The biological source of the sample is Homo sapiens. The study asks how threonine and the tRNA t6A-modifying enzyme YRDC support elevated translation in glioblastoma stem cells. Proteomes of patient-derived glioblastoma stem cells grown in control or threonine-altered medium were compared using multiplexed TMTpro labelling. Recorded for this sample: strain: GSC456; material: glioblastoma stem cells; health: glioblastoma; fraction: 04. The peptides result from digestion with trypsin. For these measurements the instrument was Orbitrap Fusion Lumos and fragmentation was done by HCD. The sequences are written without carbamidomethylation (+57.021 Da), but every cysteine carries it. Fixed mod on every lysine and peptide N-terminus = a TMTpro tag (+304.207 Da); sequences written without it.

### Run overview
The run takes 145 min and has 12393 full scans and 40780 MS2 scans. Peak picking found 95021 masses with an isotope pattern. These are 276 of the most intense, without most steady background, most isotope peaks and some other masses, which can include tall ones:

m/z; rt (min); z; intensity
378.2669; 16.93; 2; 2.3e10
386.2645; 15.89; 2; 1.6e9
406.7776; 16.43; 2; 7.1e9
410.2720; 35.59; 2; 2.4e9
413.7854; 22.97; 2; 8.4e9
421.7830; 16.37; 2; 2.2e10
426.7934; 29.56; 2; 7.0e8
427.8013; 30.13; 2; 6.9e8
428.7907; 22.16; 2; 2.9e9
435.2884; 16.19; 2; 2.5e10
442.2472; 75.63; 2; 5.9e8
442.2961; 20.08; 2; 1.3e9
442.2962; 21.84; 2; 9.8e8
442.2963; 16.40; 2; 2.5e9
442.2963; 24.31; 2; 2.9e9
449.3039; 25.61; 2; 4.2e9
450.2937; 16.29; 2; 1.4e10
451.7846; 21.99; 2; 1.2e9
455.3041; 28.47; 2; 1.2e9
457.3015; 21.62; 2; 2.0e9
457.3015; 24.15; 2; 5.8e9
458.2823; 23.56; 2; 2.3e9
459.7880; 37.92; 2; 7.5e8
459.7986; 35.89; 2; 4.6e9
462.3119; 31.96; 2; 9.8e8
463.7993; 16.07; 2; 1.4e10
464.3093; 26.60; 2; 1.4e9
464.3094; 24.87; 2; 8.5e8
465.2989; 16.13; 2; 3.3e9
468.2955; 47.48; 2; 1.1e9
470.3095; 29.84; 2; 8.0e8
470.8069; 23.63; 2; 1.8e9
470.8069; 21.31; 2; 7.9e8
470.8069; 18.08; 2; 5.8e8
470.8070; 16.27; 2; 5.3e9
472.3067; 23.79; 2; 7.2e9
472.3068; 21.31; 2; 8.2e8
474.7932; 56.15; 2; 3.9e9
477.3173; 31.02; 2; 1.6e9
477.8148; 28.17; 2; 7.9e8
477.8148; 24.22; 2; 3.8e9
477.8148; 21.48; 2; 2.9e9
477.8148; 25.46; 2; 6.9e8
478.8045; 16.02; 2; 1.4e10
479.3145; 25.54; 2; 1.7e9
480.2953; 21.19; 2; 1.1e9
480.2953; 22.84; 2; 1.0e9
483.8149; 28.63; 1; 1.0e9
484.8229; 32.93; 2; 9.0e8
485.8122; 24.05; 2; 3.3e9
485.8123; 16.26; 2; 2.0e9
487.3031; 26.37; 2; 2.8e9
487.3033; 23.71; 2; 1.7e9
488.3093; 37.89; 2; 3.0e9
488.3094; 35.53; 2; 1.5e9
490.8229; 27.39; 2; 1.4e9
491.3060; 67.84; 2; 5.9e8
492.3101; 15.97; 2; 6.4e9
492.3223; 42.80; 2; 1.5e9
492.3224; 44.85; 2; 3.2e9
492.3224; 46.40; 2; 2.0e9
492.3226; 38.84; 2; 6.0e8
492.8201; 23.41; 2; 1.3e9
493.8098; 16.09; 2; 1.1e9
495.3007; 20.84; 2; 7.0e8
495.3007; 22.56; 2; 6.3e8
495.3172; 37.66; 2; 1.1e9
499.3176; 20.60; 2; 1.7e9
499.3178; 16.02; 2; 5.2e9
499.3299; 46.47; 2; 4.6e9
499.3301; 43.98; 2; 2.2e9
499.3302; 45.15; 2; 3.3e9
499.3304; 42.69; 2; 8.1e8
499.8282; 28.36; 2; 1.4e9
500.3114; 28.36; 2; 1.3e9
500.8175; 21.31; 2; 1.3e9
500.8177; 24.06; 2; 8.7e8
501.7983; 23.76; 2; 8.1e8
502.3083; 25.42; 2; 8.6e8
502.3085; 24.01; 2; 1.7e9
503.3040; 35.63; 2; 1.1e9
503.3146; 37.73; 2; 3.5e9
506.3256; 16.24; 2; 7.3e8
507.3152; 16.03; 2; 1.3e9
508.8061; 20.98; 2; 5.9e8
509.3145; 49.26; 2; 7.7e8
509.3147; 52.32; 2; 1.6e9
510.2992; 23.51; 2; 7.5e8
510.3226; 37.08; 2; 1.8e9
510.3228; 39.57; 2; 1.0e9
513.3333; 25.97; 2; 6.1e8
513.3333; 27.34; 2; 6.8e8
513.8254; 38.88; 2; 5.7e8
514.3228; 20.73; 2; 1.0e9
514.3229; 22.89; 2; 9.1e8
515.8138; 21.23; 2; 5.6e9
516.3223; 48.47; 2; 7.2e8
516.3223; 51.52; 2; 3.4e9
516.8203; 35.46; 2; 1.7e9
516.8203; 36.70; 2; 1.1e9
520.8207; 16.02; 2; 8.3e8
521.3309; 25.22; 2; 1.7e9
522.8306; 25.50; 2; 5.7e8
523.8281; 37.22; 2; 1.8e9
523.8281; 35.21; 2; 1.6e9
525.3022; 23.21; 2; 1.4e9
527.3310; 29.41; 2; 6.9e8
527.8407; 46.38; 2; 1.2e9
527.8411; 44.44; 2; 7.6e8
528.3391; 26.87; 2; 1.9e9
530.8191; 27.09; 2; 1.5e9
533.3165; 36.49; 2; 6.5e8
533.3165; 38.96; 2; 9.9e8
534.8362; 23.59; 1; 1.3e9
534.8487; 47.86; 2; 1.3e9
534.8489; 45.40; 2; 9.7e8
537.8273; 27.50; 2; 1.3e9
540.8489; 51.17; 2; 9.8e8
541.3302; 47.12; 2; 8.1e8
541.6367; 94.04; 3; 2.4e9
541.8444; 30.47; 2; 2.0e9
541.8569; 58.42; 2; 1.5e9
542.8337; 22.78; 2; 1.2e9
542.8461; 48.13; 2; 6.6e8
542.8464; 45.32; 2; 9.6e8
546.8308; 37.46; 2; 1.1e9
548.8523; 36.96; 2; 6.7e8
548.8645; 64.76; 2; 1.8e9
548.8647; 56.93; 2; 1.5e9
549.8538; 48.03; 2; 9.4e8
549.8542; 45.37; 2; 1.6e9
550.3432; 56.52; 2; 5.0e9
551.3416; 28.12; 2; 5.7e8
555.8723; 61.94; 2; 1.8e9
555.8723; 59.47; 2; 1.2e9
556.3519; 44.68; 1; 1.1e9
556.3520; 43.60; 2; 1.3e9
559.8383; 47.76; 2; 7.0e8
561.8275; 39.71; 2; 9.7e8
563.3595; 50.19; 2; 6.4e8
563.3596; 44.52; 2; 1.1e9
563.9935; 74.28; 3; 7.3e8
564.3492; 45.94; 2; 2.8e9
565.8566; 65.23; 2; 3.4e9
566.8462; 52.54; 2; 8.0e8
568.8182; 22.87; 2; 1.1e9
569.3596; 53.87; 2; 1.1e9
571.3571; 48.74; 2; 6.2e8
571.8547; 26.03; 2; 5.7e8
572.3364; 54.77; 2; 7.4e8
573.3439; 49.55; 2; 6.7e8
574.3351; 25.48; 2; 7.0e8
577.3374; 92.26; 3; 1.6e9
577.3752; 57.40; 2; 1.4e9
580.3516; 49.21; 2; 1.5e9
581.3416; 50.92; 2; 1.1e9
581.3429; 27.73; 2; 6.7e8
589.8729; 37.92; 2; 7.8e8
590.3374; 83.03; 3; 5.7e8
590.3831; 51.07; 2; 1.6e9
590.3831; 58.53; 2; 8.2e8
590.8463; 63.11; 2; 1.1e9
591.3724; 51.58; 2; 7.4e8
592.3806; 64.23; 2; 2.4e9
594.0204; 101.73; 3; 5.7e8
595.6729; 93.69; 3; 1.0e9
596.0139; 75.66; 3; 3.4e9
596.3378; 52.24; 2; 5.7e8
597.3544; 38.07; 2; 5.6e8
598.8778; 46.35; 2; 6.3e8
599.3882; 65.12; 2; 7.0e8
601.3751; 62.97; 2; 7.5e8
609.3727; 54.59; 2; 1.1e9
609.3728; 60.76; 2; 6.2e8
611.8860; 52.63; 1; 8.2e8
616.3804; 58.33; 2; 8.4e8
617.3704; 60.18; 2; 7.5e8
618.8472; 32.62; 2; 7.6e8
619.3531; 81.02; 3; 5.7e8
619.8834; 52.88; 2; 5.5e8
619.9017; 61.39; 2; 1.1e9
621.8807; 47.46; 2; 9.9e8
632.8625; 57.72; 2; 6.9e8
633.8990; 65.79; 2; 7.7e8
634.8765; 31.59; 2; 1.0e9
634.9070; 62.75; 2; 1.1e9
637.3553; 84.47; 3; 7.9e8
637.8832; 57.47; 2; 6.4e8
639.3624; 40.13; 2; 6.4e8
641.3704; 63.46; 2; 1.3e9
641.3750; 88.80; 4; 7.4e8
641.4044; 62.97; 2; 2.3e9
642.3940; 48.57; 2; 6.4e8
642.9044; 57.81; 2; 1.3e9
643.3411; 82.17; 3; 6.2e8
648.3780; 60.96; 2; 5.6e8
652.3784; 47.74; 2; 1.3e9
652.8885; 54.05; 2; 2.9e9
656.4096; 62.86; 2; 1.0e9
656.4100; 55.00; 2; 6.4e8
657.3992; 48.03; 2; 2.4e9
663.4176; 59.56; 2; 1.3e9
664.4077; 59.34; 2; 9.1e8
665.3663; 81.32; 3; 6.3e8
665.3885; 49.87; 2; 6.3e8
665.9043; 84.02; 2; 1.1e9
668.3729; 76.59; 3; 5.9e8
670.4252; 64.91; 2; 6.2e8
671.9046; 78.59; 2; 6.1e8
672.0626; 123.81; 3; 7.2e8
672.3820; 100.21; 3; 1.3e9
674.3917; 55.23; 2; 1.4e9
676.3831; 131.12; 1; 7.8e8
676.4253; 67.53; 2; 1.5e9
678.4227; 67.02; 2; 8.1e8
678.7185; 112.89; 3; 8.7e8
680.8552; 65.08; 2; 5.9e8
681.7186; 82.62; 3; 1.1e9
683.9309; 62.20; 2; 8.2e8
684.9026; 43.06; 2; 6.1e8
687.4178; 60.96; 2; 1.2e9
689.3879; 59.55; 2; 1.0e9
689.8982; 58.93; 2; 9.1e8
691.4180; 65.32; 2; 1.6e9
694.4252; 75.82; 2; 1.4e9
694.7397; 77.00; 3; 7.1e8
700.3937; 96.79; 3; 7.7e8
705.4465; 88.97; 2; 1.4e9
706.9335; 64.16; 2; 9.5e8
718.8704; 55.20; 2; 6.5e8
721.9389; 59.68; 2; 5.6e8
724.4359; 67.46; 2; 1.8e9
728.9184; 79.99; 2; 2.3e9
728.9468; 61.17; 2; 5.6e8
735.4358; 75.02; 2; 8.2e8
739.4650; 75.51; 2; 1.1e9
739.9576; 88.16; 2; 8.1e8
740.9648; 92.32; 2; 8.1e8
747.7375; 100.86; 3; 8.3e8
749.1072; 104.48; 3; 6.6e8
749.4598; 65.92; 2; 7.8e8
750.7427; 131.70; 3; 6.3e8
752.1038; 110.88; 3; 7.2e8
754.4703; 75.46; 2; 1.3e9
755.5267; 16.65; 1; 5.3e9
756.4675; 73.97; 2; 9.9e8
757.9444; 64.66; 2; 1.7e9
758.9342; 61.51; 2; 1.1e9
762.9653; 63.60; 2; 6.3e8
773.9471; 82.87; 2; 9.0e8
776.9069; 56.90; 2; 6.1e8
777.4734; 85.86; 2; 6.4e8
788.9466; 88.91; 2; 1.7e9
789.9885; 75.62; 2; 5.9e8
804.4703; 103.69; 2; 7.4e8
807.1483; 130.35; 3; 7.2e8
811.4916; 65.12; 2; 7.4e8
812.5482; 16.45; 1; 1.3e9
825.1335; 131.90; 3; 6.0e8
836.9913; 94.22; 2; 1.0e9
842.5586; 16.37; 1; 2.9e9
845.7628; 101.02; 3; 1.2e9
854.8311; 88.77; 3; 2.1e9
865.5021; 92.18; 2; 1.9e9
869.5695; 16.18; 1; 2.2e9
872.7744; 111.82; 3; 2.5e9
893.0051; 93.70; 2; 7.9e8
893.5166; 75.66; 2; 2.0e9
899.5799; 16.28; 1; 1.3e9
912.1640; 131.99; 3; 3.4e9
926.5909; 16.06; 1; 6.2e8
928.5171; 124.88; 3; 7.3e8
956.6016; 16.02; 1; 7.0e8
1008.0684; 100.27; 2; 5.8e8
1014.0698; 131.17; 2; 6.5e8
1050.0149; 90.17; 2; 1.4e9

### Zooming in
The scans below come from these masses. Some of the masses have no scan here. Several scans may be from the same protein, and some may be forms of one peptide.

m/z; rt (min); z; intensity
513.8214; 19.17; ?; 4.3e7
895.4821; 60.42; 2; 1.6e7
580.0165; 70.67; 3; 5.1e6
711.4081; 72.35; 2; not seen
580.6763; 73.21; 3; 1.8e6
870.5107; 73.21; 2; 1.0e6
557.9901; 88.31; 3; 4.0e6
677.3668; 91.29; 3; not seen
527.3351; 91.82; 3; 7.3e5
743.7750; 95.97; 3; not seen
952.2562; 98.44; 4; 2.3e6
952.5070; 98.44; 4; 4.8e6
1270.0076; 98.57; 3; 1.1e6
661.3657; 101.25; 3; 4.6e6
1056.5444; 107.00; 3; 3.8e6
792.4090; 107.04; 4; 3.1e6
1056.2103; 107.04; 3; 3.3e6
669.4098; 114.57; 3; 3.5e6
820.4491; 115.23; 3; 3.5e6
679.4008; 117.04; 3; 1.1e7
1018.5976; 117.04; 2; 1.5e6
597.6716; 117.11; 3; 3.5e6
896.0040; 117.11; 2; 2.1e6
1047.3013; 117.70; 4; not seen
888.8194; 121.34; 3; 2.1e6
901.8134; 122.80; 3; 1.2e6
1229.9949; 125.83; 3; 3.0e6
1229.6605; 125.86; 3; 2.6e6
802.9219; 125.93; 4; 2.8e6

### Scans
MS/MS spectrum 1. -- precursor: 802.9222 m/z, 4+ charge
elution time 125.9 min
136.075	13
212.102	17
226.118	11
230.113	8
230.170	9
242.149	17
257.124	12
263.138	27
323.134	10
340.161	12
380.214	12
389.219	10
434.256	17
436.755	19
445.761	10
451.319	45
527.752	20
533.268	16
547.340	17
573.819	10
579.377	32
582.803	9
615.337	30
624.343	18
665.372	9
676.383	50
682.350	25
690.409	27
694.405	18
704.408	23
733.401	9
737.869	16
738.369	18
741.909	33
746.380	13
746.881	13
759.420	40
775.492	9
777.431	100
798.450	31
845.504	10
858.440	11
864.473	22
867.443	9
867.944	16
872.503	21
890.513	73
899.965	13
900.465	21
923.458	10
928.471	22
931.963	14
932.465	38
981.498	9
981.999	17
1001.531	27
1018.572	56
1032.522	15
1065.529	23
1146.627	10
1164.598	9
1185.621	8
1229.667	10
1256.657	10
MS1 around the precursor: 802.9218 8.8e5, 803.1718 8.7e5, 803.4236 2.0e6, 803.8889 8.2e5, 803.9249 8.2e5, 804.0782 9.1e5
Best match: ELETLQQTVEELQAQVHSM(+15.99)DGAK
Certainty: 99%
Peak identities: 212.102 [int(QT-H2O)]; 230.113 [int(QT)]; 242.149 [int(LQ)]; 257.124 [int(QQ)]; 434.256 [b1]; 451.319 [y1]; 533.268 [y7^2]; 547.340 [b2]; 579.377 [y3]; 582.803 [y8^2]; 676.383 [b3]; 682.350 [y10^2]; 694.405 [y4]; 737.869 [y11-NH3^2]; 738.369 [y11-NH3^2 13C]; 746.380 [y11^2]; 746.881 [y11^2 13C]; 759.420 [b4-H2O]; 777.431 [b4]; 858.440 [y13-H2O^2]; 864.473 [y6-CH4SO]; 867.443 [y13^2]; 867.944 [y13^2 13C]; 872.503 [b5-H2O]; 890.513 [b5]; 899.965 [y14-CH4SO^2]; 900.465 [y14-CH4SO^2 13C]; 923.458 [y14-NH3^2]; 928.471 [y6]; 931.963 [y14^2]; 981.498 [y15^2]; 981.999 [y15^2 13C]; 1001.531 [y7-CH4SO]; 1018.572 [b6]; 1065.529 [y7]; 1146.627 [b7]; 1164.598 [y8]; 1229.667 [b8-H2O]

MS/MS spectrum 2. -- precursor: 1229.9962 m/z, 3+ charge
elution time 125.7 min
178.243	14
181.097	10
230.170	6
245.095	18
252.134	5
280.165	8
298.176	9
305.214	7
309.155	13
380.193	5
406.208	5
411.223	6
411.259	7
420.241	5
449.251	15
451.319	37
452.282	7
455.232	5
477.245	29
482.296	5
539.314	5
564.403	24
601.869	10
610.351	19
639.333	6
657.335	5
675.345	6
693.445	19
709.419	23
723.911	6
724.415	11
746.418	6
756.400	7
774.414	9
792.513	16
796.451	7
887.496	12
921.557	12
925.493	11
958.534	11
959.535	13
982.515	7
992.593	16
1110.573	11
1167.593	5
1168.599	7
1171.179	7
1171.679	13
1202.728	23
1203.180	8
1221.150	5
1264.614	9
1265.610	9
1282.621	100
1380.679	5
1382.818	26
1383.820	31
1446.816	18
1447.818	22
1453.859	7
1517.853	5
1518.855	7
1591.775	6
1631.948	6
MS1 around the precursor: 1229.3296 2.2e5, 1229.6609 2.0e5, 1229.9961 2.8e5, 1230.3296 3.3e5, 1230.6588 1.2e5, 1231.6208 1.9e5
Best match: FSAVSEGQGDPPGGLAPTVLAPMPLAEVELK isolated at M+2
Certainty: 90%
Peak identities: 252.134 [int(PPG)]; 280.165 [int(PTV-H2O)]; 298.176 [int(PTV)]; 305.214 [whole tag]; 309.155 [int(PPGG)]; 411.223 [int(PLAE)]; 411.259 [int(PTVL)]; 451.319 [y1]; 452.282 [b1]; 482.296 [int(PTVLA)]; 539.314 [b2]; 564.403 [y2]; 601.869 [y8^2]; 610.351 [b3]; 639.333 [int(PLAEVE)]; 693.445 [y3]; 709.419 [b4]; 792.513 [y4]; 796.451 [b5]; 921.557 [y5]; 925.493 [b6]; 982.515 [b7]; 992.593 [y6]; 1110.573 [b8]; 1167.593 [b9]; 1168.599 [b9 13C]; 1202.728 [y8]; 1264.614 [b10-H2O]; 1265.610 [b10-H2O 13C]; 1282.621 [b10]

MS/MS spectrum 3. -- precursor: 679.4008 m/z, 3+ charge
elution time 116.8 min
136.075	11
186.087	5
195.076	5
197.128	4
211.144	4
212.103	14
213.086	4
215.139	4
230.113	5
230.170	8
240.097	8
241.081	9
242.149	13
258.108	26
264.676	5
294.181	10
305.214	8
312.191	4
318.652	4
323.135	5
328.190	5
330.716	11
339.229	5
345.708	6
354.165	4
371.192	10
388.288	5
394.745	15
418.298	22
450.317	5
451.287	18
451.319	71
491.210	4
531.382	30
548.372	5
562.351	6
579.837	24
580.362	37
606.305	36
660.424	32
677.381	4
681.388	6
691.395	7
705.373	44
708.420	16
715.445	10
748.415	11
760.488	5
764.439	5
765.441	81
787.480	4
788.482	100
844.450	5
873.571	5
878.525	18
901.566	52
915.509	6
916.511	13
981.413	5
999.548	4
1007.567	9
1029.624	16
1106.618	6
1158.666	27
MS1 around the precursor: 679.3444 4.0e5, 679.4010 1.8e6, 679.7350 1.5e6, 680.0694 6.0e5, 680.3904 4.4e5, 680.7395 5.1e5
Best match: LLEQLQEIGQEK
Certainty: 99%
Peak identities: 186.087 [int(GQ)]; 230.113 [int(EQ-CO)]; 240.097 [int(EQ-H2O)]; 242.149 [int(QL)]; 258.108 [int(EQ)]; 305.214 [whole tag]; 345.708 [y3-H2O^2]; 371.192 [int(LEQ)]; 418.298 [b1]; 451.319 [y1]; 531.382 [b2]; 562.351 [y2-H2O]; 580.362 [y2]; 660.424 [b3]; 691.395 [y3-NH3]; 708.420 [y3]; 748.415 [y4-NH3]; 760.488 [a4]; 765.441 [y4]; 788.482 [b4]; 873.571 [a5]; 878.525 [y5]; 901.566 [b5]; 1007.567 [y6]; 1029.624 [b6]; 1158.666 [b7]

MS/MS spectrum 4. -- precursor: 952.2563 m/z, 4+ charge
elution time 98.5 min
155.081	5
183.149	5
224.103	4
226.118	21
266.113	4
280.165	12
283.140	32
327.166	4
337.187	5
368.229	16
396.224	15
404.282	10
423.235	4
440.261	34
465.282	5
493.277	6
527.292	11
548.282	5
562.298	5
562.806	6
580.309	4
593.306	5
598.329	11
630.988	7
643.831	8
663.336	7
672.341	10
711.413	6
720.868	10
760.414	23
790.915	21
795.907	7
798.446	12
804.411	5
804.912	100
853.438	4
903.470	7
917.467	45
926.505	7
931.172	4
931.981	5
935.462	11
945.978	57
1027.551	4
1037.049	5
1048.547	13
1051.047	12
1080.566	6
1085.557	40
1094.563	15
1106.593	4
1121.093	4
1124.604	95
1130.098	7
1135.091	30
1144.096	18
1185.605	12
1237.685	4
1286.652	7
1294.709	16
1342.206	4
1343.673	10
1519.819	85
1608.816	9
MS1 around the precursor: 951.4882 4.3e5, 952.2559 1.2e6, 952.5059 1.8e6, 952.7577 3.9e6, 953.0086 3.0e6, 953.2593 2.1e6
Best match: VSGEEELHTGPPAPQGPLSVPQGLPTQSLASPPAR
Certainty: 99%
Peak identities: 155.081 [int(GP)]; 226.118 [int(PQ)]; 283.140 [int(PQG)]; 327.166 [int(PTQ)]; 396.224 [int(QGPL)]; 404.282 [b1]; 423.235 [y4-NH3]; 440.261 [y4]; 493.277 [int(PQGPL)]; 527.292 [y5]; 548.282 [int(PPAPQG)]; 562.806 [y11^2]; 580.309 [int(PQGPLS)]; 593.306 [b8^2]; 598.329 [y6]; 643.831 [b9^2]; 663.336 [b10-H2O^2]; 672.341 [b10^2]; 711.413 [y7]; 720.868 [b11^2]; 760.414 [y15^2]; 795.907 [b13-H2O^2]; 798.446 [y8]; 804.912 [b13^2]; 853.438 [b14^2]; 917.467 [b15^2]; 926.505 [y9]; 935.462 [b6]; 945.978 [b16^2]; 1027.551 [y10]; 1048.547 [b7]; 1051.047 [b18^2]; 1085.557 [b19-H2O^2]; 1094.563 [b19^2]; 1106.593 [y11-H2O]; 1124.604 [y11]; 1135.091 [b20-H2O^2]; 1144.096 [b20^2]; 1185.605 [b8]; 1237.685 [y12]; 1286.652 [b9]; 1294.709 [y13]; 1343.673 [b10]; 1519.819 [y15]; 1608.816 [b13]

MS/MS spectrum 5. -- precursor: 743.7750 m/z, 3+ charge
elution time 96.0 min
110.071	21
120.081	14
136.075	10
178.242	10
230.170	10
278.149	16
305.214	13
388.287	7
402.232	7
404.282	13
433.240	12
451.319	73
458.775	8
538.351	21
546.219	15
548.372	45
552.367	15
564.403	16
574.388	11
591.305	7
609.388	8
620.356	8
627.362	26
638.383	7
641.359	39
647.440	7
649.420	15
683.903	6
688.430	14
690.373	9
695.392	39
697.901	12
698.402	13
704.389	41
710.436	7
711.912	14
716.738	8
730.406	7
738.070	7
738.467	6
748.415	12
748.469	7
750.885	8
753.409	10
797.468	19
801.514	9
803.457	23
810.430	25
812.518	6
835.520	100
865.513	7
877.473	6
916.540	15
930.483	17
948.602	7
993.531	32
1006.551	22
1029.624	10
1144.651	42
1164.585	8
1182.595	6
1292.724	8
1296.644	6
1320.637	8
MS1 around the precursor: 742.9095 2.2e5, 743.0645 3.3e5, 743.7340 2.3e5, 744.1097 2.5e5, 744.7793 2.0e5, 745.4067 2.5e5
Best match: QEQLILDHLPSVTK
Certainty: 99%
Peak identities: 110.071 [Imm-H]; 305.214 [whole tag]; 451.319 [y1]; 552.367 [y2]; 641.359 [b8^2]; 690.373 [b3]; 697.901 [b9^2]; 698.402 [b9^2 13C]; 738.467 [y4]; 803.457 [b4]; 835.520 [y5]; 916.540 [b5]; 948.602 [y6]; 1029.624 [b6]; 1144.651 [b7]

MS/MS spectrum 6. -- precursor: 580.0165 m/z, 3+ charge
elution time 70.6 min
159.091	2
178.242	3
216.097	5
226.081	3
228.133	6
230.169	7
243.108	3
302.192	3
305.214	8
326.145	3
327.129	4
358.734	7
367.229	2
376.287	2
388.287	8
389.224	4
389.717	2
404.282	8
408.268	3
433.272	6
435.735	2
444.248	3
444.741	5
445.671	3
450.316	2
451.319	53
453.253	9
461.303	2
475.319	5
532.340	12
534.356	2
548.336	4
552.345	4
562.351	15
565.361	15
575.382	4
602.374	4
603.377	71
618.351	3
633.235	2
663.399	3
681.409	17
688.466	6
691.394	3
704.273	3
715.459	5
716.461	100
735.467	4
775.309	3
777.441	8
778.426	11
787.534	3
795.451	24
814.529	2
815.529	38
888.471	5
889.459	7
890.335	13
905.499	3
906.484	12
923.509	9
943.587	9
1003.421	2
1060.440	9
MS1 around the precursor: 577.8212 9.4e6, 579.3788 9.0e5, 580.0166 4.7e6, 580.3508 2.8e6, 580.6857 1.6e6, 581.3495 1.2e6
Best match: VAGALVQNTEK
Certainty: 99%
Peak identities: 216.097 [int(NT)]; 228.133 [int(VQ)]; 243.108 [int(QN)]; 305.214 [whole tag]; 376.287 [a1]; 389.224 [y4-H2O^2]; 389.717 [y4-NH3^2]; 404.282 [b1]; 451.319 [y1]; 453.253 [y5-H2O^2]; 475.319 [b2]; 532.340 [b3]; 562.351 [y2-H2O]; 575.382 [a4]; 603.377 [b4]; 663.399 [y3-H2O]; 681.409 [y3]; 688.466 [a5]; 716.461 [b5]; 777.441 [y4-H2O]; 778.426 [y4-NH3]; 787.534 [a6]; 795.451 [y4]; 815.529 [b6]; 905.499 [y5-H2O]; 906.484 [y5-NH3]; 923.509 [y5]; 943.587 [b7]

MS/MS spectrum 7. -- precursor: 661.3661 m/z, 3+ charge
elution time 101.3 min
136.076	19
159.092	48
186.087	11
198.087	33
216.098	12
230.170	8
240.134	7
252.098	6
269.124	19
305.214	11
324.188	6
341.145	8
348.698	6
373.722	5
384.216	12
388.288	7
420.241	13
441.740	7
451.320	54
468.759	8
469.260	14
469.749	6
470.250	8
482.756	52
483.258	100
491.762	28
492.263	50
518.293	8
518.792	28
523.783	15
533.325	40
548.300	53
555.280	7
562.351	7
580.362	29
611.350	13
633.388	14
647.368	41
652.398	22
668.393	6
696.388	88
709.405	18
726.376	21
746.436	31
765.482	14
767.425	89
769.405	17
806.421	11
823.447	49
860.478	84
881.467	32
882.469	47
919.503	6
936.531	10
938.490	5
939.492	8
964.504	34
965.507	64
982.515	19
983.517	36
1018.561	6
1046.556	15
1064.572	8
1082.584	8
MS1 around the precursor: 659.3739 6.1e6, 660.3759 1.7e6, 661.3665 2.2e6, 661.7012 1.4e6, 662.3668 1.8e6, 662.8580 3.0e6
Best match: QDVVNWLNEEK
Certainty: 98%
Peak identities: 159.092 [Imm-W]; 305.214 [whole tag]; 451.320 [y1]; 548.300 [b2]; 562.351 [y2-H2O]; 580.362 [y2]; 647.368 [b3]; 709.405 [y3]; 746.436 [b4]; 806.421 [y4-NH3]; 823.447 [y4]; 860.478 [b5]; 919.503 [y5-NH3]; 936.531 [y5]; 1018.561 [a6]; 1046.556 [b6]

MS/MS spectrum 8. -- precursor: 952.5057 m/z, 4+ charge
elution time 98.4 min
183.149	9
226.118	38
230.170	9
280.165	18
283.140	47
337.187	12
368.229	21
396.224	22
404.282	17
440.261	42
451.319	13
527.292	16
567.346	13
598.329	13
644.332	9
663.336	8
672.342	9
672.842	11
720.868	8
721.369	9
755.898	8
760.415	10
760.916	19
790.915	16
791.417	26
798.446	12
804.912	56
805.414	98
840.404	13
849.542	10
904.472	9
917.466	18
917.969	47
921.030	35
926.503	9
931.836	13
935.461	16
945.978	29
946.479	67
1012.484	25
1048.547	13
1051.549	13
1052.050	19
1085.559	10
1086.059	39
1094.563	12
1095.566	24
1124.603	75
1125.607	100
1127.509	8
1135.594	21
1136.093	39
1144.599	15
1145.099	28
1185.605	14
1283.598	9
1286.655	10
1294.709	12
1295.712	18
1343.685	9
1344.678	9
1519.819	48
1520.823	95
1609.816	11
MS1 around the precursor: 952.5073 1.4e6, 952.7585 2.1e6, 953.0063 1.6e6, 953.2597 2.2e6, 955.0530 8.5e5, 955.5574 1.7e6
Best match: VSGEEELHTGPPAPQGPLSVPQGLPTQSLASPPAR isolated at M+1
Certainty: 90%
Peak identities: 283.140 [int(PQG)]; 396.224 [int(QGPL)]; 404.282 [b1]; 440.261 [y4]; 527.292 [y5]; 598.329 [y6]; 663.336 [b10-H2O^2]; 672.342 [b10^2]; 672.842 [b10^2 13C]; 720.868 [b11^2]; 721.369 [b11^2 13C]; 760.415 [y15^2]; 760.916 [y15^2 13C]; 798.446 [y8]; 804.912 [b13^2]; 805.414 [b13^2 13C]; 917.466 [b15^2]; 917.969 [b15^2 13C]; 926.503 [y9]; 935.461 [b6]; 945.978 [b16^2]; 946.479 [b16^2 13C]; 1048.547 [b7]; 1085.559 [b19-H2O^2]; 1086.059 [b19-NH3^2]; 1094.563 [b19^2]; 1124.603 [y11]; 1125.607 [y11 13C]; 1135.594 [b20-NH3^2]; 1136.093 [b20-NH3^2 13C]; 1185.605 [b8]; 1286.655 [b9]; 1294.709 [y13]; 1295.712 [y13 13C]; 1343.685 [b10]; 1344.678 [b10 13C]; 1519.819 [y15]; 1520.823 [y15 13C]

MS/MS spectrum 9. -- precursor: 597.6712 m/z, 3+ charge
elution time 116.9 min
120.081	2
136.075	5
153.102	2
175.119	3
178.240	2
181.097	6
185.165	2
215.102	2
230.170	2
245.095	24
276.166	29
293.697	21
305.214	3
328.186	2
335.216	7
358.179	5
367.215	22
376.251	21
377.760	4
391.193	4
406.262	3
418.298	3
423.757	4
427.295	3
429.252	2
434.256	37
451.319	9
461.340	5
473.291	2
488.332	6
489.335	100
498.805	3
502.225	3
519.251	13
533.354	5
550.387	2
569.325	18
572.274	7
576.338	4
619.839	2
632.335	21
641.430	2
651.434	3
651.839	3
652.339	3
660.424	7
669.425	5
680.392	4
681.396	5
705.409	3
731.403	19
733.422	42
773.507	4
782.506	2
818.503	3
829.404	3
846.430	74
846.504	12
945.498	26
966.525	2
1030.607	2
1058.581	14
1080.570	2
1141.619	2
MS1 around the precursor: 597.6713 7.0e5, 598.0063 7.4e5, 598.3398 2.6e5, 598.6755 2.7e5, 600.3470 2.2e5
Best match: AIPM(+15.99)LVDVLQDTR
Certainty: 99%
Peak identities: 175.119 [y1]; 215.102 [int(VD)]; 245.095 [int(PM(+15.99))]; 276.166 [y2]; 305.214 [whole tag]; 328.186 [int(LVD)]; 358.179 [int(IPM(+15.99))]; 376.251 [b1]; 391.193 [y3]; 461.340 [a2]; 489.335 [b2]; 502.225 [y4-NH3]; 519.251 [y4]; 572.274 [int(PM(+15.99)LVD)]; 576.338 [precursor-CH4SO^3]; 619.839 [y11-CH4SO^2]; 632.335 [y5]; 651.839 [y11^2]; 652.339 [y11^2 13C]; 669.425 [b4-CH4SO]; 731.403 [y6]; 733.422 [b4]; 782.506 [b5-CH4SO]; 829.404 [y7-NH3]; 846.430 [y7]; 846.504 [b5]; 945.498 [y8]; 1058.581 [y9]; 1141.619 [y10-CH4SO]

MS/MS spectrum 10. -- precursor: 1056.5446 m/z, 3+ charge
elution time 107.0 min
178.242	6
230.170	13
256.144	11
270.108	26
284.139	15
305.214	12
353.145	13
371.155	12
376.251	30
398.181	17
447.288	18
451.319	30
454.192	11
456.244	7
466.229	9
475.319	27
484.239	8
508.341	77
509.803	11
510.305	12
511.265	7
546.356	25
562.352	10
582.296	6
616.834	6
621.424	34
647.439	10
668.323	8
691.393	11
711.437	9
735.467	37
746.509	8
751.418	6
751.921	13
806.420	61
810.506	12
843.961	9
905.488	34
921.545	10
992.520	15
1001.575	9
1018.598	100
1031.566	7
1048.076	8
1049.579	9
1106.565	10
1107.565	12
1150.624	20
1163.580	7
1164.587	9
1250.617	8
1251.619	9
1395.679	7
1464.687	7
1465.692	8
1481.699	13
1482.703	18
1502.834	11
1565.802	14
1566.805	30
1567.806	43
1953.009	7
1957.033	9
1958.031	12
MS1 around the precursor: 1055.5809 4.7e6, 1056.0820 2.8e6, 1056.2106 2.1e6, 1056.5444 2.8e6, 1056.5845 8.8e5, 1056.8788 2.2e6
Best match: AVSEDVSNGSSGSPSPGDTLPWNLGK isolated at M+1
Certainty: 99%
Peak identities: 256.144 [int(PW-CO)]; 270.108 [int(PGD)]; 284.139 [int(PW)]; 305.214 [whole tag]; 371.155 [int(PGDT)]; 376.251 [b1]; 398.181 [int(PWN)]; 451.319 [y1]; 454.192 [int(PSPGD)]; 475.319 [b2]; 484.239 [int(PGDTL)]; 508.341 [y2]; 509.803 [y6^2]; 510.305 [y6^2 13C]; 511.265 [int(LPWN)]; 562.352 [b3]; 621.424 [y3]; 691.393 [b4]; 735.467 [y4]; 751.418 [y11^2]; 751.921 [y11^2 13C]; 806.420 [b5]; 905.488 [b6]; 921.545 [y5]; 992.520 [b7]; 1001.575 [y6-NH3]; 1018.598 [y6]; 1106.565 [b8]; 1107.565 [b8 13C]; 1163.580 [b9]; 1164.587 [b9 13C]; 1250.617 [b10]; 1251.619 [b10 13C]; 1464.687 [b13-NH3]; 1465.692 [b13-NH3 13C]; 1481.699 [b13]; 1482.703 [b13 13C]

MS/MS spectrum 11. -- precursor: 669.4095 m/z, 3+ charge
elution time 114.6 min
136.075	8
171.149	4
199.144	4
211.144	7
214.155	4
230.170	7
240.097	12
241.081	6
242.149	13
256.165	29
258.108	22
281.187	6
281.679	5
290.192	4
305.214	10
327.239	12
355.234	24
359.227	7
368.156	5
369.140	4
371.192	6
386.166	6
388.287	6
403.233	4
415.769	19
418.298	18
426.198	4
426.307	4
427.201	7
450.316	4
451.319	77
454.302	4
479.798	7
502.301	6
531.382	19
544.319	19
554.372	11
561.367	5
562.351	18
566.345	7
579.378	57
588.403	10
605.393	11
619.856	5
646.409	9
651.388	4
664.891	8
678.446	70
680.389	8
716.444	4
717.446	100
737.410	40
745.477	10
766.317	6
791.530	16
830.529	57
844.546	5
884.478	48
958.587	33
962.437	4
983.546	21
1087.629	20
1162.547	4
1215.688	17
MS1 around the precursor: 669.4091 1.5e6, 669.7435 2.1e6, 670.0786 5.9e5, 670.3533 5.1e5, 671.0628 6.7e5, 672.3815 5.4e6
Best match: LLGELQEQIVQK
Certainty: 99%
Peak identities: 214.155 [int(LQ-CO)]; 240.097 [int(QE-H2O)]; 242.149 [int(LQ)]; 258.108 [int(QE)]; 281.679 [y2-NH3^2]; 290.192 [y2^2]; 305.214 [whole tag]; 368.156 [int(QEQ-H2O)]; 371.192 [int(ELQ)]; 386.166 [int(QEQ)]; 418.298 [b1]; 451.319 [y1]; 531.382 [b2]; 561.367 [y2-H2O]; 562.351 [y2-NH3]; 579.378 [y2]; 588.403 [b3]; 678.446 [y3]; 717.446 [b4]; 791.530 [y4]; 830.529 [b5]; 958.587 [b6]; 1087.629 [b7]; 1215.688 [b8]

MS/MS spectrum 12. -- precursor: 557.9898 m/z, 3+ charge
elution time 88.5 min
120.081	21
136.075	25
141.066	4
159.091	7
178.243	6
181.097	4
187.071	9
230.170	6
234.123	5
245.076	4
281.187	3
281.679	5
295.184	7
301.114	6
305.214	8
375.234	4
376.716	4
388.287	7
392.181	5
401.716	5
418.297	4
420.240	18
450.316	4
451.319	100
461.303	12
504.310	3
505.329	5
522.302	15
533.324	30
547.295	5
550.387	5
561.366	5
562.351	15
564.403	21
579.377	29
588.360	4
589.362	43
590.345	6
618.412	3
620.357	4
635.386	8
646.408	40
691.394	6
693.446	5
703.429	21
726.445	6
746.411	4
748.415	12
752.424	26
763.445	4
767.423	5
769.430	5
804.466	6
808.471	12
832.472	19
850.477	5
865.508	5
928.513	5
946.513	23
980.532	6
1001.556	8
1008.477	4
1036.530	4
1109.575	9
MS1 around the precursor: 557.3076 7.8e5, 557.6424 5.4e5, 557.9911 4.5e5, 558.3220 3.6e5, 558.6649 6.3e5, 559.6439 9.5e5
Best match: DLLGENFQK
Certainty: 99%
Peak identities: 120.081 [Imm-F]; 187.071 [int(GE)]; 281.679 [y2-NH3^2]; 301.114 [int(GEN)]; 305.214 [whole tag]; 420.240 [b1]; 451.319 [y1]; 505.329 [a2]; 533.324 [b2]; 561.366 [y2-H2O]; 562.351 [y2-NH3]; 579.377 [y2]; 618.412 [a3]; 646.408 [b3]; 703.429 [b4]; 726.445 [y3]; 832.472 [b5]; 946.513 [b6]

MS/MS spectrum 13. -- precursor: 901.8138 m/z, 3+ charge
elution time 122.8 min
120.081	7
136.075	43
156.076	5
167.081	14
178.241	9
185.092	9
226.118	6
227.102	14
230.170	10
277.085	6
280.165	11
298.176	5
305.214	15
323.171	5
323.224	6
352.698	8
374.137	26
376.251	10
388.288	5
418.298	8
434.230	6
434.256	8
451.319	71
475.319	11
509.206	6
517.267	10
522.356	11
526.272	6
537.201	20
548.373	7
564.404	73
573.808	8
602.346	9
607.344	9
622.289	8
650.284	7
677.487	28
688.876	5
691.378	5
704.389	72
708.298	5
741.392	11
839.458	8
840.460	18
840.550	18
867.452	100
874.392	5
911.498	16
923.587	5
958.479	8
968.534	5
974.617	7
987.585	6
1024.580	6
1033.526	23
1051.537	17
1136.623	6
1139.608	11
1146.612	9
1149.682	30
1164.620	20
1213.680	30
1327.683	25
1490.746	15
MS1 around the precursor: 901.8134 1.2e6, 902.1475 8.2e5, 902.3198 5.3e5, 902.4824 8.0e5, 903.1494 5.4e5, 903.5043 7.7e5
Best match: AVNDYPSLYYPEM(+15.99)YILK
Certainty: 99%
Peak identities: 136.075 [Imm-Y]; 167.081 [int(PS-H2O)]; 185.092 [int(PS)]; 227.102 [int(PE)]; 277.085 [int(EM(+15.99))]; 280.165 [int(PSL-H2O)]; 298.176 [int(PSL)]; 305.214 [whole tag]; 374.137 [int(PEM(+15.99))]; 376.251 [b1]; 451.319 [y1]; 475.319 [b2]; 537.201 [int(YPEM(+15.99))]; 564.404 [y2]; 607.344 [y7^2]; 650.284 [int(PEM(+15.99)YI)]; 677.487 [y3]; 688.876 [y8^2]; 704.389 [b4]; 839.458 [a5]; 840.550 [y4]; 867.452 [b5]; 923.587 [y5-CH4SO]; 987.585 [y5]; 1033.526 [b7-H2O]; 1051.537 [b7]; 1136.623 [a8]; 1146.612 [b8-H2O]; 1149.682 [y7-CH4SO]; 1164.620 [b8]; 1213.680 [y7]; 1327.683 [b9]; 1490.746 [b10]

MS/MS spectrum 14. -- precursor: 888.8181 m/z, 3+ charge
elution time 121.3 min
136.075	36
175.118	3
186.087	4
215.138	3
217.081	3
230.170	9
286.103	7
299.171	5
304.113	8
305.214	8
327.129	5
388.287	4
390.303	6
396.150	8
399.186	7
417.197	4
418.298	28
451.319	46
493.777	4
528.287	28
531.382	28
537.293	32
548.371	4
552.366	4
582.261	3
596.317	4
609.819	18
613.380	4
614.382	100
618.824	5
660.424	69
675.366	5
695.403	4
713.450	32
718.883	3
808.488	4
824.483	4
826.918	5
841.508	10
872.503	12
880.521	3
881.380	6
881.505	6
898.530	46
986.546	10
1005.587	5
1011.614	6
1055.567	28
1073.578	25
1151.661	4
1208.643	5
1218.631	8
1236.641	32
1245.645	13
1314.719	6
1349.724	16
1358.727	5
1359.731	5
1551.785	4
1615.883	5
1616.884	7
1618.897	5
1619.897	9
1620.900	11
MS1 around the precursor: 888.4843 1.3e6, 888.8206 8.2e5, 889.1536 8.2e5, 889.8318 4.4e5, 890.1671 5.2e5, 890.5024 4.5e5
Best match: no peptide assigned

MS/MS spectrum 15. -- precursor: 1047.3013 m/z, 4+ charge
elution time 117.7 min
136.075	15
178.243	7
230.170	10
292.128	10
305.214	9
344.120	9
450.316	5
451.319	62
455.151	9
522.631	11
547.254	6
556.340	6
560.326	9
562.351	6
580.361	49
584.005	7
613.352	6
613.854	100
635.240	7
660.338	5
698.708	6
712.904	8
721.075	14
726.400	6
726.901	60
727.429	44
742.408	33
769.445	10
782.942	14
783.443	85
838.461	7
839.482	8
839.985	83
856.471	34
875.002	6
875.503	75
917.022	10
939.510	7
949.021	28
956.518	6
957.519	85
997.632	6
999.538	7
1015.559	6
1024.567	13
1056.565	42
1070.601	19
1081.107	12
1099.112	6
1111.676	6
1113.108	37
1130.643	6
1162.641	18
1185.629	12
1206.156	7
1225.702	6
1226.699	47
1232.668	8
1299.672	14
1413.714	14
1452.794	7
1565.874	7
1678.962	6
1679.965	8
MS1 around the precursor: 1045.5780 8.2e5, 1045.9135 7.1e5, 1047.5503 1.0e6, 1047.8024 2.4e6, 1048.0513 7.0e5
Best match: PYKNDPEILAM(+15.99)TNLVSAYQNNDITEFEK
Certainty: 99%
Peak identities: 136.075 [Imm-Y]; 292.128 [int(YQ)]; 305.214 [whole tag]; 344.120 [int(NND)]; 451.319 [y1]; 556.340 [b4^2]; 562.351 [y2-H2O]; 580.361 [y2]; 613.854 [b5^2]; 726.901 [b7^2]; 727.429 [y3]; 783.443 [b8^2]; 838.461 [y4-H2O]; 839.985 [b9^2]; 856.471 [y4]; 875.503 [b10^2]; 939.510 [y5-H2O]; 949.021 [b11^2]; 957.519 [y5]; 997.632 [b3]; 999.538 [b12^2]; 1056.565 [b13^2]; 1070.601 [y6]; 1111.676 [b4]; 1113.108 [b14^2]; 1162.641 [b15^2]; 1185.629 [y7]; 1206.156 [b16^2]; 1226.699 [b5]; 1232.668 [b17-H2O^2]; 1299.672 [y8]; 1413.714 [y9]; 1452.794 [b7]; 1565.874 [b8]; 1678.962 [b9]; 1679.965 [b9 13C]

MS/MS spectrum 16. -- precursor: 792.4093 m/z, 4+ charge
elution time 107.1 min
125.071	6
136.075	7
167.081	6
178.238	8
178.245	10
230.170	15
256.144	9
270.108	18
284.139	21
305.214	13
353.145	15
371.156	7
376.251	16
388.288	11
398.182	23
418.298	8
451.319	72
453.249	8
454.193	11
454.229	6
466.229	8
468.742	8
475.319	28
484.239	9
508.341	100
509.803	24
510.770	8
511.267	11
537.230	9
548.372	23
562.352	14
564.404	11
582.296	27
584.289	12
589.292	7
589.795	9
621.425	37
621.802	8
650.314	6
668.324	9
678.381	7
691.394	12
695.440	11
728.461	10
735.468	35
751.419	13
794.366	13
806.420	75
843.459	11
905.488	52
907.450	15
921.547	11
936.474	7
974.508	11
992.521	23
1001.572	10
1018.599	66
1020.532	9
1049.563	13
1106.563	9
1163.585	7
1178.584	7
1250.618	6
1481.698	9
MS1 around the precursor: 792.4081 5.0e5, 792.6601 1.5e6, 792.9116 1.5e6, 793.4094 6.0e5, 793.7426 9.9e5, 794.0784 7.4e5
Best match: AVSEDVSNGSSGSPSPGDTLPWNLGK
Certainty: 99%
Peak identities: 256.144 [int(PW-CO)]; 270.108 [int(PGD)]; 284.139 [int(PW)]; 305.214 [whole tag]; 371.156 [int(PGDT)]; 376.251 [b1]; 398.182 [int(PWN)]; 451.319 [y1]; 454.193 [int(PSPGD)]; 475.319 [b2]; 484.239 [int(PGDTL)]; 508.341 [y2]; 509.803 [y6^2]; 511.267 [int(LPWN)]; 562.352 [b3]; 621.425 [y3]; 691.394 [b4]; 735.468 [y4]; 751.419 [y11^2]; 806.420 [b5]; 843.459 [y13^2]; 905.488 [b6]; 921.547 [y5]; 974.508 [b7-H2O]; 992.521 [b7]; 1001.572 [y6-NH3]; 1018.599 [y6]; 1106.563 [b8]; 1163.585 [b9]; 1250.618 [b10]; 1481.698 [b13]

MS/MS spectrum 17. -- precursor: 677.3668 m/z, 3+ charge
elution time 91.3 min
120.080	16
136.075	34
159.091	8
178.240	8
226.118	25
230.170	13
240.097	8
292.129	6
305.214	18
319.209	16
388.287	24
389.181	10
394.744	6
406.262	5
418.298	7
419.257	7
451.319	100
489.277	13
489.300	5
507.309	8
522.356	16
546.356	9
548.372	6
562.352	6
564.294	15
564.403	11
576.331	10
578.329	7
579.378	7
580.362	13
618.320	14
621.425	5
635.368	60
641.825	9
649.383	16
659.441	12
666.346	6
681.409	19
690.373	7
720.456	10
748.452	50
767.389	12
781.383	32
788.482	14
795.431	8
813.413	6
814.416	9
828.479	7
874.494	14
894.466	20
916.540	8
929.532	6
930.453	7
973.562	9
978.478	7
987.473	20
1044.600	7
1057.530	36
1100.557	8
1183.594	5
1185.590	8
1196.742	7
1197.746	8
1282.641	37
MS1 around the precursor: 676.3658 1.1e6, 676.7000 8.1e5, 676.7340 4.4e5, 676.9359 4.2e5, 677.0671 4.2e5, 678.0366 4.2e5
Best match: TTQIPQYLYEGGISR
Certainty: 99%
Peak identities: 136.075 [Imm-Y]; 305.214 [whole tag]; 389.181 [int(PQY)]; 406.262 [b1]; 489.277 [y5]; 489.300 [b2-H2O]; 507.309 [b2]; 618.320 [y6]; 635.368 [b3]; 641.825 [y11^2]; 720.456 [a4]; 748.452 [b4]; 781.383 [y7]; 828.479 [b5-NH3]; 894.466 [y8]; 973.562 [b6]; 1057.530 [y9]; 1185.590 [y10]; 1282.641 [y11]

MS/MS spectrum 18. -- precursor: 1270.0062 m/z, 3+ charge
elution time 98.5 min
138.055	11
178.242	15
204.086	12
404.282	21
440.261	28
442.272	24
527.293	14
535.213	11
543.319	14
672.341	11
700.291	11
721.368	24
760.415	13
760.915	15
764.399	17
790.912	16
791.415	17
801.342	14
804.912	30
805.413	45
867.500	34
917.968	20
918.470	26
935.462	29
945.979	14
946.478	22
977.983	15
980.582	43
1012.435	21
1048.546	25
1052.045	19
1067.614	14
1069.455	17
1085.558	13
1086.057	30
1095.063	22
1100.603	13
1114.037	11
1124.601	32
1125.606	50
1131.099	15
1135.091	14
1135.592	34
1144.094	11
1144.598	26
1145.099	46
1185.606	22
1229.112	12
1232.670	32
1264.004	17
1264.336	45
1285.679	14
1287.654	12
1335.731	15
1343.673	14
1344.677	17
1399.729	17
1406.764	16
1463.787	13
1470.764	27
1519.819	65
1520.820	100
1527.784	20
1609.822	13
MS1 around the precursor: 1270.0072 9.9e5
Best match: VSGEEELHTGPPAPQGPLSVPQGLPTQSLASPPAR isolated at M+2
Certainty: 90%
Peak identities: 404.282 [b1]; 440.261 [y4]; 527.293 [y5]; 672.341 [b10^2]; 760.415 [y15^2]; 760.915 [y15^2 13C]; 804.912 [b13^2]; 805.413 [b13^2 13C]; 935.462 [b6]; 945.979 [b16^2]; 946.478 [b16^2 13C]; 1048.546 [b7]; 1085.558 [b19-H2O^2]; 1086.057 [b19-NH3^2]; 1124.601 [y11]; 1125.606 [y11 13C]; 1135.091 [b20-H2O^2]; 1135.592 [b20-NH3^2]; 1144.094 [b20^2]; 1144.598 [b20^2 13C]; 1145.099 [b20^2 13C2]; 1185.606 [b8]; 1343.673 [b10]; 1344.677 [b10 13C]; 1519.819 [y15]; 1520.820 [y15 13C]

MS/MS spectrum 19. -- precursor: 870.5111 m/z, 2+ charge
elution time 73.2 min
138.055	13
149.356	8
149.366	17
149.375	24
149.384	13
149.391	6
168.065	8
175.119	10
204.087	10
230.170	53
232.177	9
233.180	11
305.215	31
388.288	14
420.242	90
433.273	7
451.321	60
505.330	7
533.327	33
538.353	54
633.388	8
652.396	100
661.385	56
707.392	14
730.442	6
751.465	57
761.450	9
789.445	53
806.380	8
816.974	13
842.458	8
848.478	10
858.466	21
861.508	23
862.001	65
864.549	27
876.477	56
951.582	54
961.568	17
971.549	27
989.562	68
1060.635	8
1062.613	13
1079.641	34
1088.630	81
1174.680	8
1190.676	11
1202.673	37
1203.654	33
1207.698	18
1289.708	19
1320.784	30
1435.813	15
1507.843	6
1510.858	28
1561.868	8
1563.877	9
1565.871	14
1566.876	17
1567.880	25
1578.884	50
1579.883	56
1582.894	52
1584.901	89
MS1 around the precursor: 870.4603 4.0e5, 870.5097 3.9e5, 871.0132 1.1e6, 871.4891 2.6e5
Best match: DLQQSLVNSK
Certainty: 99%
Peak identities: 305.215 [whole tag]; 420.242 [b1]; 451.321 [y1]; 505.330 [a2]; 533.327 [b2]; 538.353 [y2]; 633.388 [a3]; 652.396 [y3]; 661.385 [b3]; 751.465 [y4]; 761.450 [a4]; 789.445 [b4]; 848.478 [a5]; 858.466 [b5-H2O]; 861.508 [precursor-H2O^2]; 862.001 [precursor-NH3^2]; 864.549 [y5]; 876.477 [b5]; 951.582 [y6]; 961.568 [a6]; 971.549 [b6-H2O]; 989.562 [b6]; 1060.635 [a7]; 1062.613 [y7-NH3]; 1079.641 [y7]; 1088.630 [b7]; 1174.680 [a8]; 1190.676 [y8-NH3]; 1202.673 [b8]; 1207.698 [y8]; 1289.708 [b9]; 1320.784 [y9]

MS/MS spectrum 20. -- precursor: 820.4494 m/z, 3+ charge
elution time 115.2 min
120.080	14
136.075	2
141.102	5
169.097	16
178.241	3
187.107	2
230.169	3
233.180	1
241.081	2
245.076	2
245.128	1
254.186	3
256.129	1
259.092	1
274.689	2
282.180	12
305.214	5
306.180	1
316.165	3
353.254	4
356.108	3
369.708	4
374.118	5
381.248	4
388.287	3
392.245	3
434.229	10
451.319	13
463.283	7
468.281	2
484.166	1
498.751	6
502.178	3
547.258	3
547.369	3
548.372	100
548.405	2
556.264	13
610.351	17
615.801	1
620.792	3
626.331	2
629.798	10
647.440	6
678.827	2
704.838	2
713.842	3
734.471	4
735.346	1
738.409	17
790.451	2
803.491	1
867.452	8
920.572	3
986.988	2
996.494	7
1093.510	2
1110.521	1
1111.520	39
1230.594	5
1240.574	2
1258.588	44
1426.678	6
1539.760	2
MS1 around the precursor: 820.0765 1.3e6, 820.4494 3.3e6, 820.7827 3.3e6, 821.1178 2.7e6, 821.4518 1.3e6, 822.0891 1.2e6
Best match: SAFQEEDFPALVSSVPK
Certainty: 99%
Peak identities: 120.080 [Imm-F]; 141.102 [int(PA-CO)]; 169.097 [int(PA)]; 187.107 [int(VS)]; 241.081 [int(EE-H2O)]; 245.076 [int(ED)]; 245.128 [int(FP)]; 259.092 [int(EE)]; 274.689 [y2^2]; 282.180 [int(PAL)]; 305.214 [whole tag]; 316.165 [int(FPA)]; 356.108 [int(EED-H2O)]; 374.118 [int(EED)]; 381.248 [int(PALV)]; 392.245 [b1]; 451.319 [y1]; 463.283 [b2]; 468.281 [int(PALVS)]; 502.178 [int(QEED)]; 548.372 [y2]; 610.351 [b3]; 647.440 [y3]; 734.471 [y4]; 738.409 [b4]; 803.491 [y5-H2O]; 867.452 [b5]; 920.572 [y6]; 996.494 [b6]; 1093.510 [b7-H2O]; 1111.520 [b7]; 1230.594 [a8]; 1240.574 [b8-H2O]; 1258.588 [b8]; 1426.678 [b10]; 1539.760 [b11]

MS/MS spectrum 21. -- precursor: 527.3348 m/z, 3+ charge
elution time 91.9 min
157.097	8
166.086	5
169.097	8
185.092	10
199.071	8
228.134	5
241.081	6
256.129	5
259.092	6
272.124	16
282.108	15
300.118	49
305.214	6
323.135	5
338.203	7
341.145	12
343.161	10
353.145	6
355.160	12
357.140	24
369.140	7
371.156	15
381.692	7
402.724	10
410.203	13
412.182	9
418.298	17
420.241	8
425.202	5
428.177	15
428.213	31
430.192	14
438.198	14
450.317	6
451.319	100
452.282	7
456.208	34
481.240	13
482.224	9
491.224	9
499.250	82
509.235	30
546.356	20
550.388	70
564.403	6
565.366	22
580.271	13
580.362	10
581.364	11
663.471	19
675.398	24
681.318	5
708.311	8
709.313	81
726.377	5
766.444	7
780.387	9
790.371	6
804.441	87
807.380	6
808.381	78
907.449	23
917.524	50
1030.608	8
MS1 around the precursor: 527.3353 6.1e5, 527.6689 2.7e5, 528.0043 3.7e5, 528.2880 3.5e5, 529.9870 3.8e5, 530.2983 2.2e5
Best match: LQEELLVK
Certainty: 99%
Peak identities: 305.214 [whole tag]; 418.298 [b1]; 451.319 [y1]; 546.356 [b2]; 550.388 [y2]; 663.471 [y3]; 675.398 [b3]; 804.441 [b4]; 917.524 [b5]; 1030.608 [b6]

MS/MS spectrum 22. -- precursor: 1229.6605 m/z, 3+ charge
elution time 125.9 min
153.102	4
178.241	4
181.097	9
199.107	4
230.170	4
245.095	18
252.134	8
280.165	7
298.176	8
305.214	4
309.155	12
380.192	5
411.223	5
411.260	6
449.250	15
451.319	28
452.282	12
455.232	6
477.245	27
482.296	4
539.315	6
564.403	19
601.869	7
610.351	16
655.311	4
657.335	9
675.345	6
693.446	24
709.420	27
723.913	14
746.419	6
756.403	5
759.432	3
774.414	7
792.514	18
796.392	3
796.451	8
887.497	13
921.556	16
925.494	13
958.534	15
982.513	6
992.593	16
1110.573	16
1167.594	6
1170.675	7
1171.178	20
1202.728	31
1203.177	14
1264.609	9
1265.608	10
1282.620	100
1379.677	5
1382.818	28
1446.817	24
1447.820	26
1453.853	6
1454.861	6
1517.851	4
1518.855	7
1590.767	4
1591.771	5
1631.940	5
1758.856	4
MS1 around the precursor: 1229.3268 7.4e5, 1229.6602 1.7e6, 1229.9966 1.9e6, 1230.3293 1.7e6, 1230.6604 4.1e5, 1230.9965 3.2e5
Best match: FSAVSEGQGDPPGGLAPTVLAPMPLAEVELK isolated at M+1
Certainty: 90%
Peak identities: 181.097 [int(PT-H2O)]; 199.107 [int(PT)]; 252.134 [int(PPG)]; 280.165 [int(PTV-H2O)]; 298.176 [int(PTV)]; 305.214 [whole tag]; 309.155 [int(PPGG)]; 411.223 [int(PLAE)]; 411.260 [int(PTVL)]; 451.319 [y1]; 452.282 [b1]; 482.296 [int(PTVLA)]; 539.315 [b2]; 564.403 [y2]; 601.869 [y8^2]; 610.351 [b3]; 693.446 [y3]; 709.420 [b4]; 792.514 [y4]; 796.451 [b5]; 921.556 [y5]; 925.494 [b6]; 982.513 [b7]; 992.593 [y6]; 1110.573 [b8]; 1167.594 [b9]; 1202.728 [y8]; 1264.609 [b10-H2O]; 1265.608 [b10-H2O 13C]; 1282.620 [b10]; 1379.677 [b11]; 1590.767 [b14]; 1591.771 [b14 13C]

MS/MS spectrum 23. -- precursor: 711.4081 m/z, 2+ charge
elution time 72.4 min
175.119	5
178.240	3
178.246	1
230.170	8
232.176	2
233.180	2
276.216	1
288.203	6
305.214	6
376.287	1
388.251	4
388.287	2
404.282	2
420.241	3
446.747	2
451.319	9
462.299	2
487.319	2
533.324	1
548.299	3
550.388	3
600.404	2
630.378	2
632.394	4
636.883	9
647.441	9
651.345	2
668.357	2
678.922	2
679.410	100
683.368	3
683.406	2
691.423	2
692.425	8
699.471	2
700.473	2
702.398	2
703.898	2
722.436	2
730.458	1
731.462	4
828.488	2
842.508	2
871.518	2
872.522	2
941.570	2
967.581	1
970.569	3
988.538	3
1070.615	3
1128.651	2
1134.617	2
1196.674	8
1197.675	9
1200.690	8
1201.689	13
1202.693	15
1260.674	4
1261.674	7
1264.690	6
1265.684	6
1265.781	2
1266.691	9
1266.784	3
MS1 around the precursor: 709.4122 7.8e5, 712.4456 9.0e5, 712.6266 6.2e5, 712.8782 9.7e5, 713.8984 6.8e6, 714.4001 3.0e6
Best match: M(+15.99)QAQLLELR
Certainty: 90%
Peak identities: 175.119 [y1]; 288.203 [y2]; 305.214 [whole tag]; 651.345 [b3]; 679.410 [precursor-CH4SO^2]; 702.398 [precursor-H2O^2]; 828.488 [b5-CH4SO]; 842.508 [y7]; 941.570 [b6-CH4SO]; 970.569 [y8]; 988.538 [b6-NH3]; 1070.615 [b7-CH4SO]; 1134.617 [b7]

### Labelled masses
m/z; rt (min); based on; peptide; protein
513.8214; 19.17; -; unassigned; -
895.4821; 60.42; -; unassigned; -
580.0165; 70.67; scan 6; VAGALVQNTEK; PPP6R1
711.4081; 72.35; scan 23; M(+15.99)QAQLLELR; GRIPAP1
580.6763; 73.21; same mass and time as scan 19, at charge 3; DLQQSLVNSK; AKAP9
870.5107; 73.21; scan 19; DLQQSLVNSK; AKAP9
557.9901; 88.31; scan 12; DLLGENFQK; ZNF598
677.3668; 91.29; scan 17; TTQIPQYLYEGGISR; DHX33
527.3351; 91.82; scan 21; LQEELLVK; AKAP9
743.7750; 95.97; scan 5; QEQLILDHLPSVTK; AKAP9
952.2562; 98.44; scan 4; VSGEEELHTGPPAPQGPLSVPQGLPTQSLASPPAR; PPP6R1
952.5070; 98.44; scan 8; VSGEEELHTGPPAPQGPLSVPQGLPTQSLASPPAR isolated at M+1; PPP6R1
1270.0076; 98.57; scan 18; VSGEEELHTGPPAPQGPLSVPQGLPTQSLASPPAR isolated at M+2; PPP6R1
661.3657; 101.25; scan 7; QDVVNWLNEEK; PPP6R1
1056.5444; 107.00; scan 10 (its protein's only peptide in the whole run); AVSEDVSNGSSGSPSPGDTLPWNLGK isolated at M+1; PLEC (or a close relative) (rests on one peptide)
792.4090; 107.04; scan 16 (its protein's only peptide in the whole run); AVSEDVSNGSSGSPSPGDTLPWNLGK; PLEC (or a close relative) (rests on one peptide)
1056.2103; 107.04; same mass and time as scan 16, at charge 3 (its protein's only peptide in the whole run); AVSEDVSNGSSGSPSPGDTLPWNLGK; PLEC (or a close relative) (rests on one peptide)
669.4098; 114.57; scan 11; LLGELQEQIVQK; AKAP9
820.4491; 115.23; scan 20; SAFQEEDFPALVSSVPK; ZNF598
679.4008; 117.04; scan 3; LLEQLQEIGQEK; GRIPAP1
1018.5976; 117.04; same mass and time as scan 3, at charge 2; LLEQLQEIGQEK; GRIPAP1
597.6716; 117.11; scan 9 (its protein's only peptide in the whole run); AIPM(+15.99)LVDVLQDTR; DOHH (rests on one peptide)
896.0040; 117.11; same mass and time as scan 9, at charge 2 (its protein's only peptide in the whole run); AIPM(+15.99)LVDVLQDTR; DOHH (rests on one peptide)
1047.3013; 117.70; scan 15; PYKNDPEILAM(+15.99)TNLVSAYQNNDITEFEK; COPS2
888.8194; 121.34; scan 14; unassigned; -
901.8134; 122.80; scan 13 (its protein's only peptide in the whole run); AVNDYPSLYYPEM(+15.99)YILK; CDC25B (rests on one peptide)
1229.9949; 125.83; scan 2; FSAVSEGQGDPPGGLAPTVLAPMPLAEVELK isolated at M+2; GRIPAP1
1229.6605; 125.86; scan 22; FSAVSEGQGDPPGGLAPTVLAPMPLAEVELK isolated at M+1; GRIPAP1
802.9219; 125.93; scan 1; ELETLQQTVEELQAQVHSM(+15.99)DGAK; GRIPAP1

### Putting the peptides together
- Scans 1, 2, 3, 22 and 23: 4 peptides of GRIP1-associated protein 1 (GRIPAP1, Q4V328). These scans cover residues 13-21, 165-195, 401-412 and 500-522 of its 841 residues.
- Scans 4, 6, 7, 8 and 18: 3 peptides of Serine/threonine-protein phosphatase 6 regulatory subunit 1 (PPP6R1, Q9UPN7). These scans cover residues 180-190, 470-480 and 729-763 of its 881 residues.
- Scans 5, 11, 19 and 21: 4 peptides of A-kinase anchor protein 9 (AKAP9, Q99996). These scans cover residues 358-369, 704-713, 1067-1080 and 2715-2722 of its 3907 residues.
- Scans 12 and 20: 2 peptides of E3 ubiquitin-protein ligase ZNF598 (ZNF598, Q86UK7). These scans cover residues 479-495 and 801-809 of its 904 residues.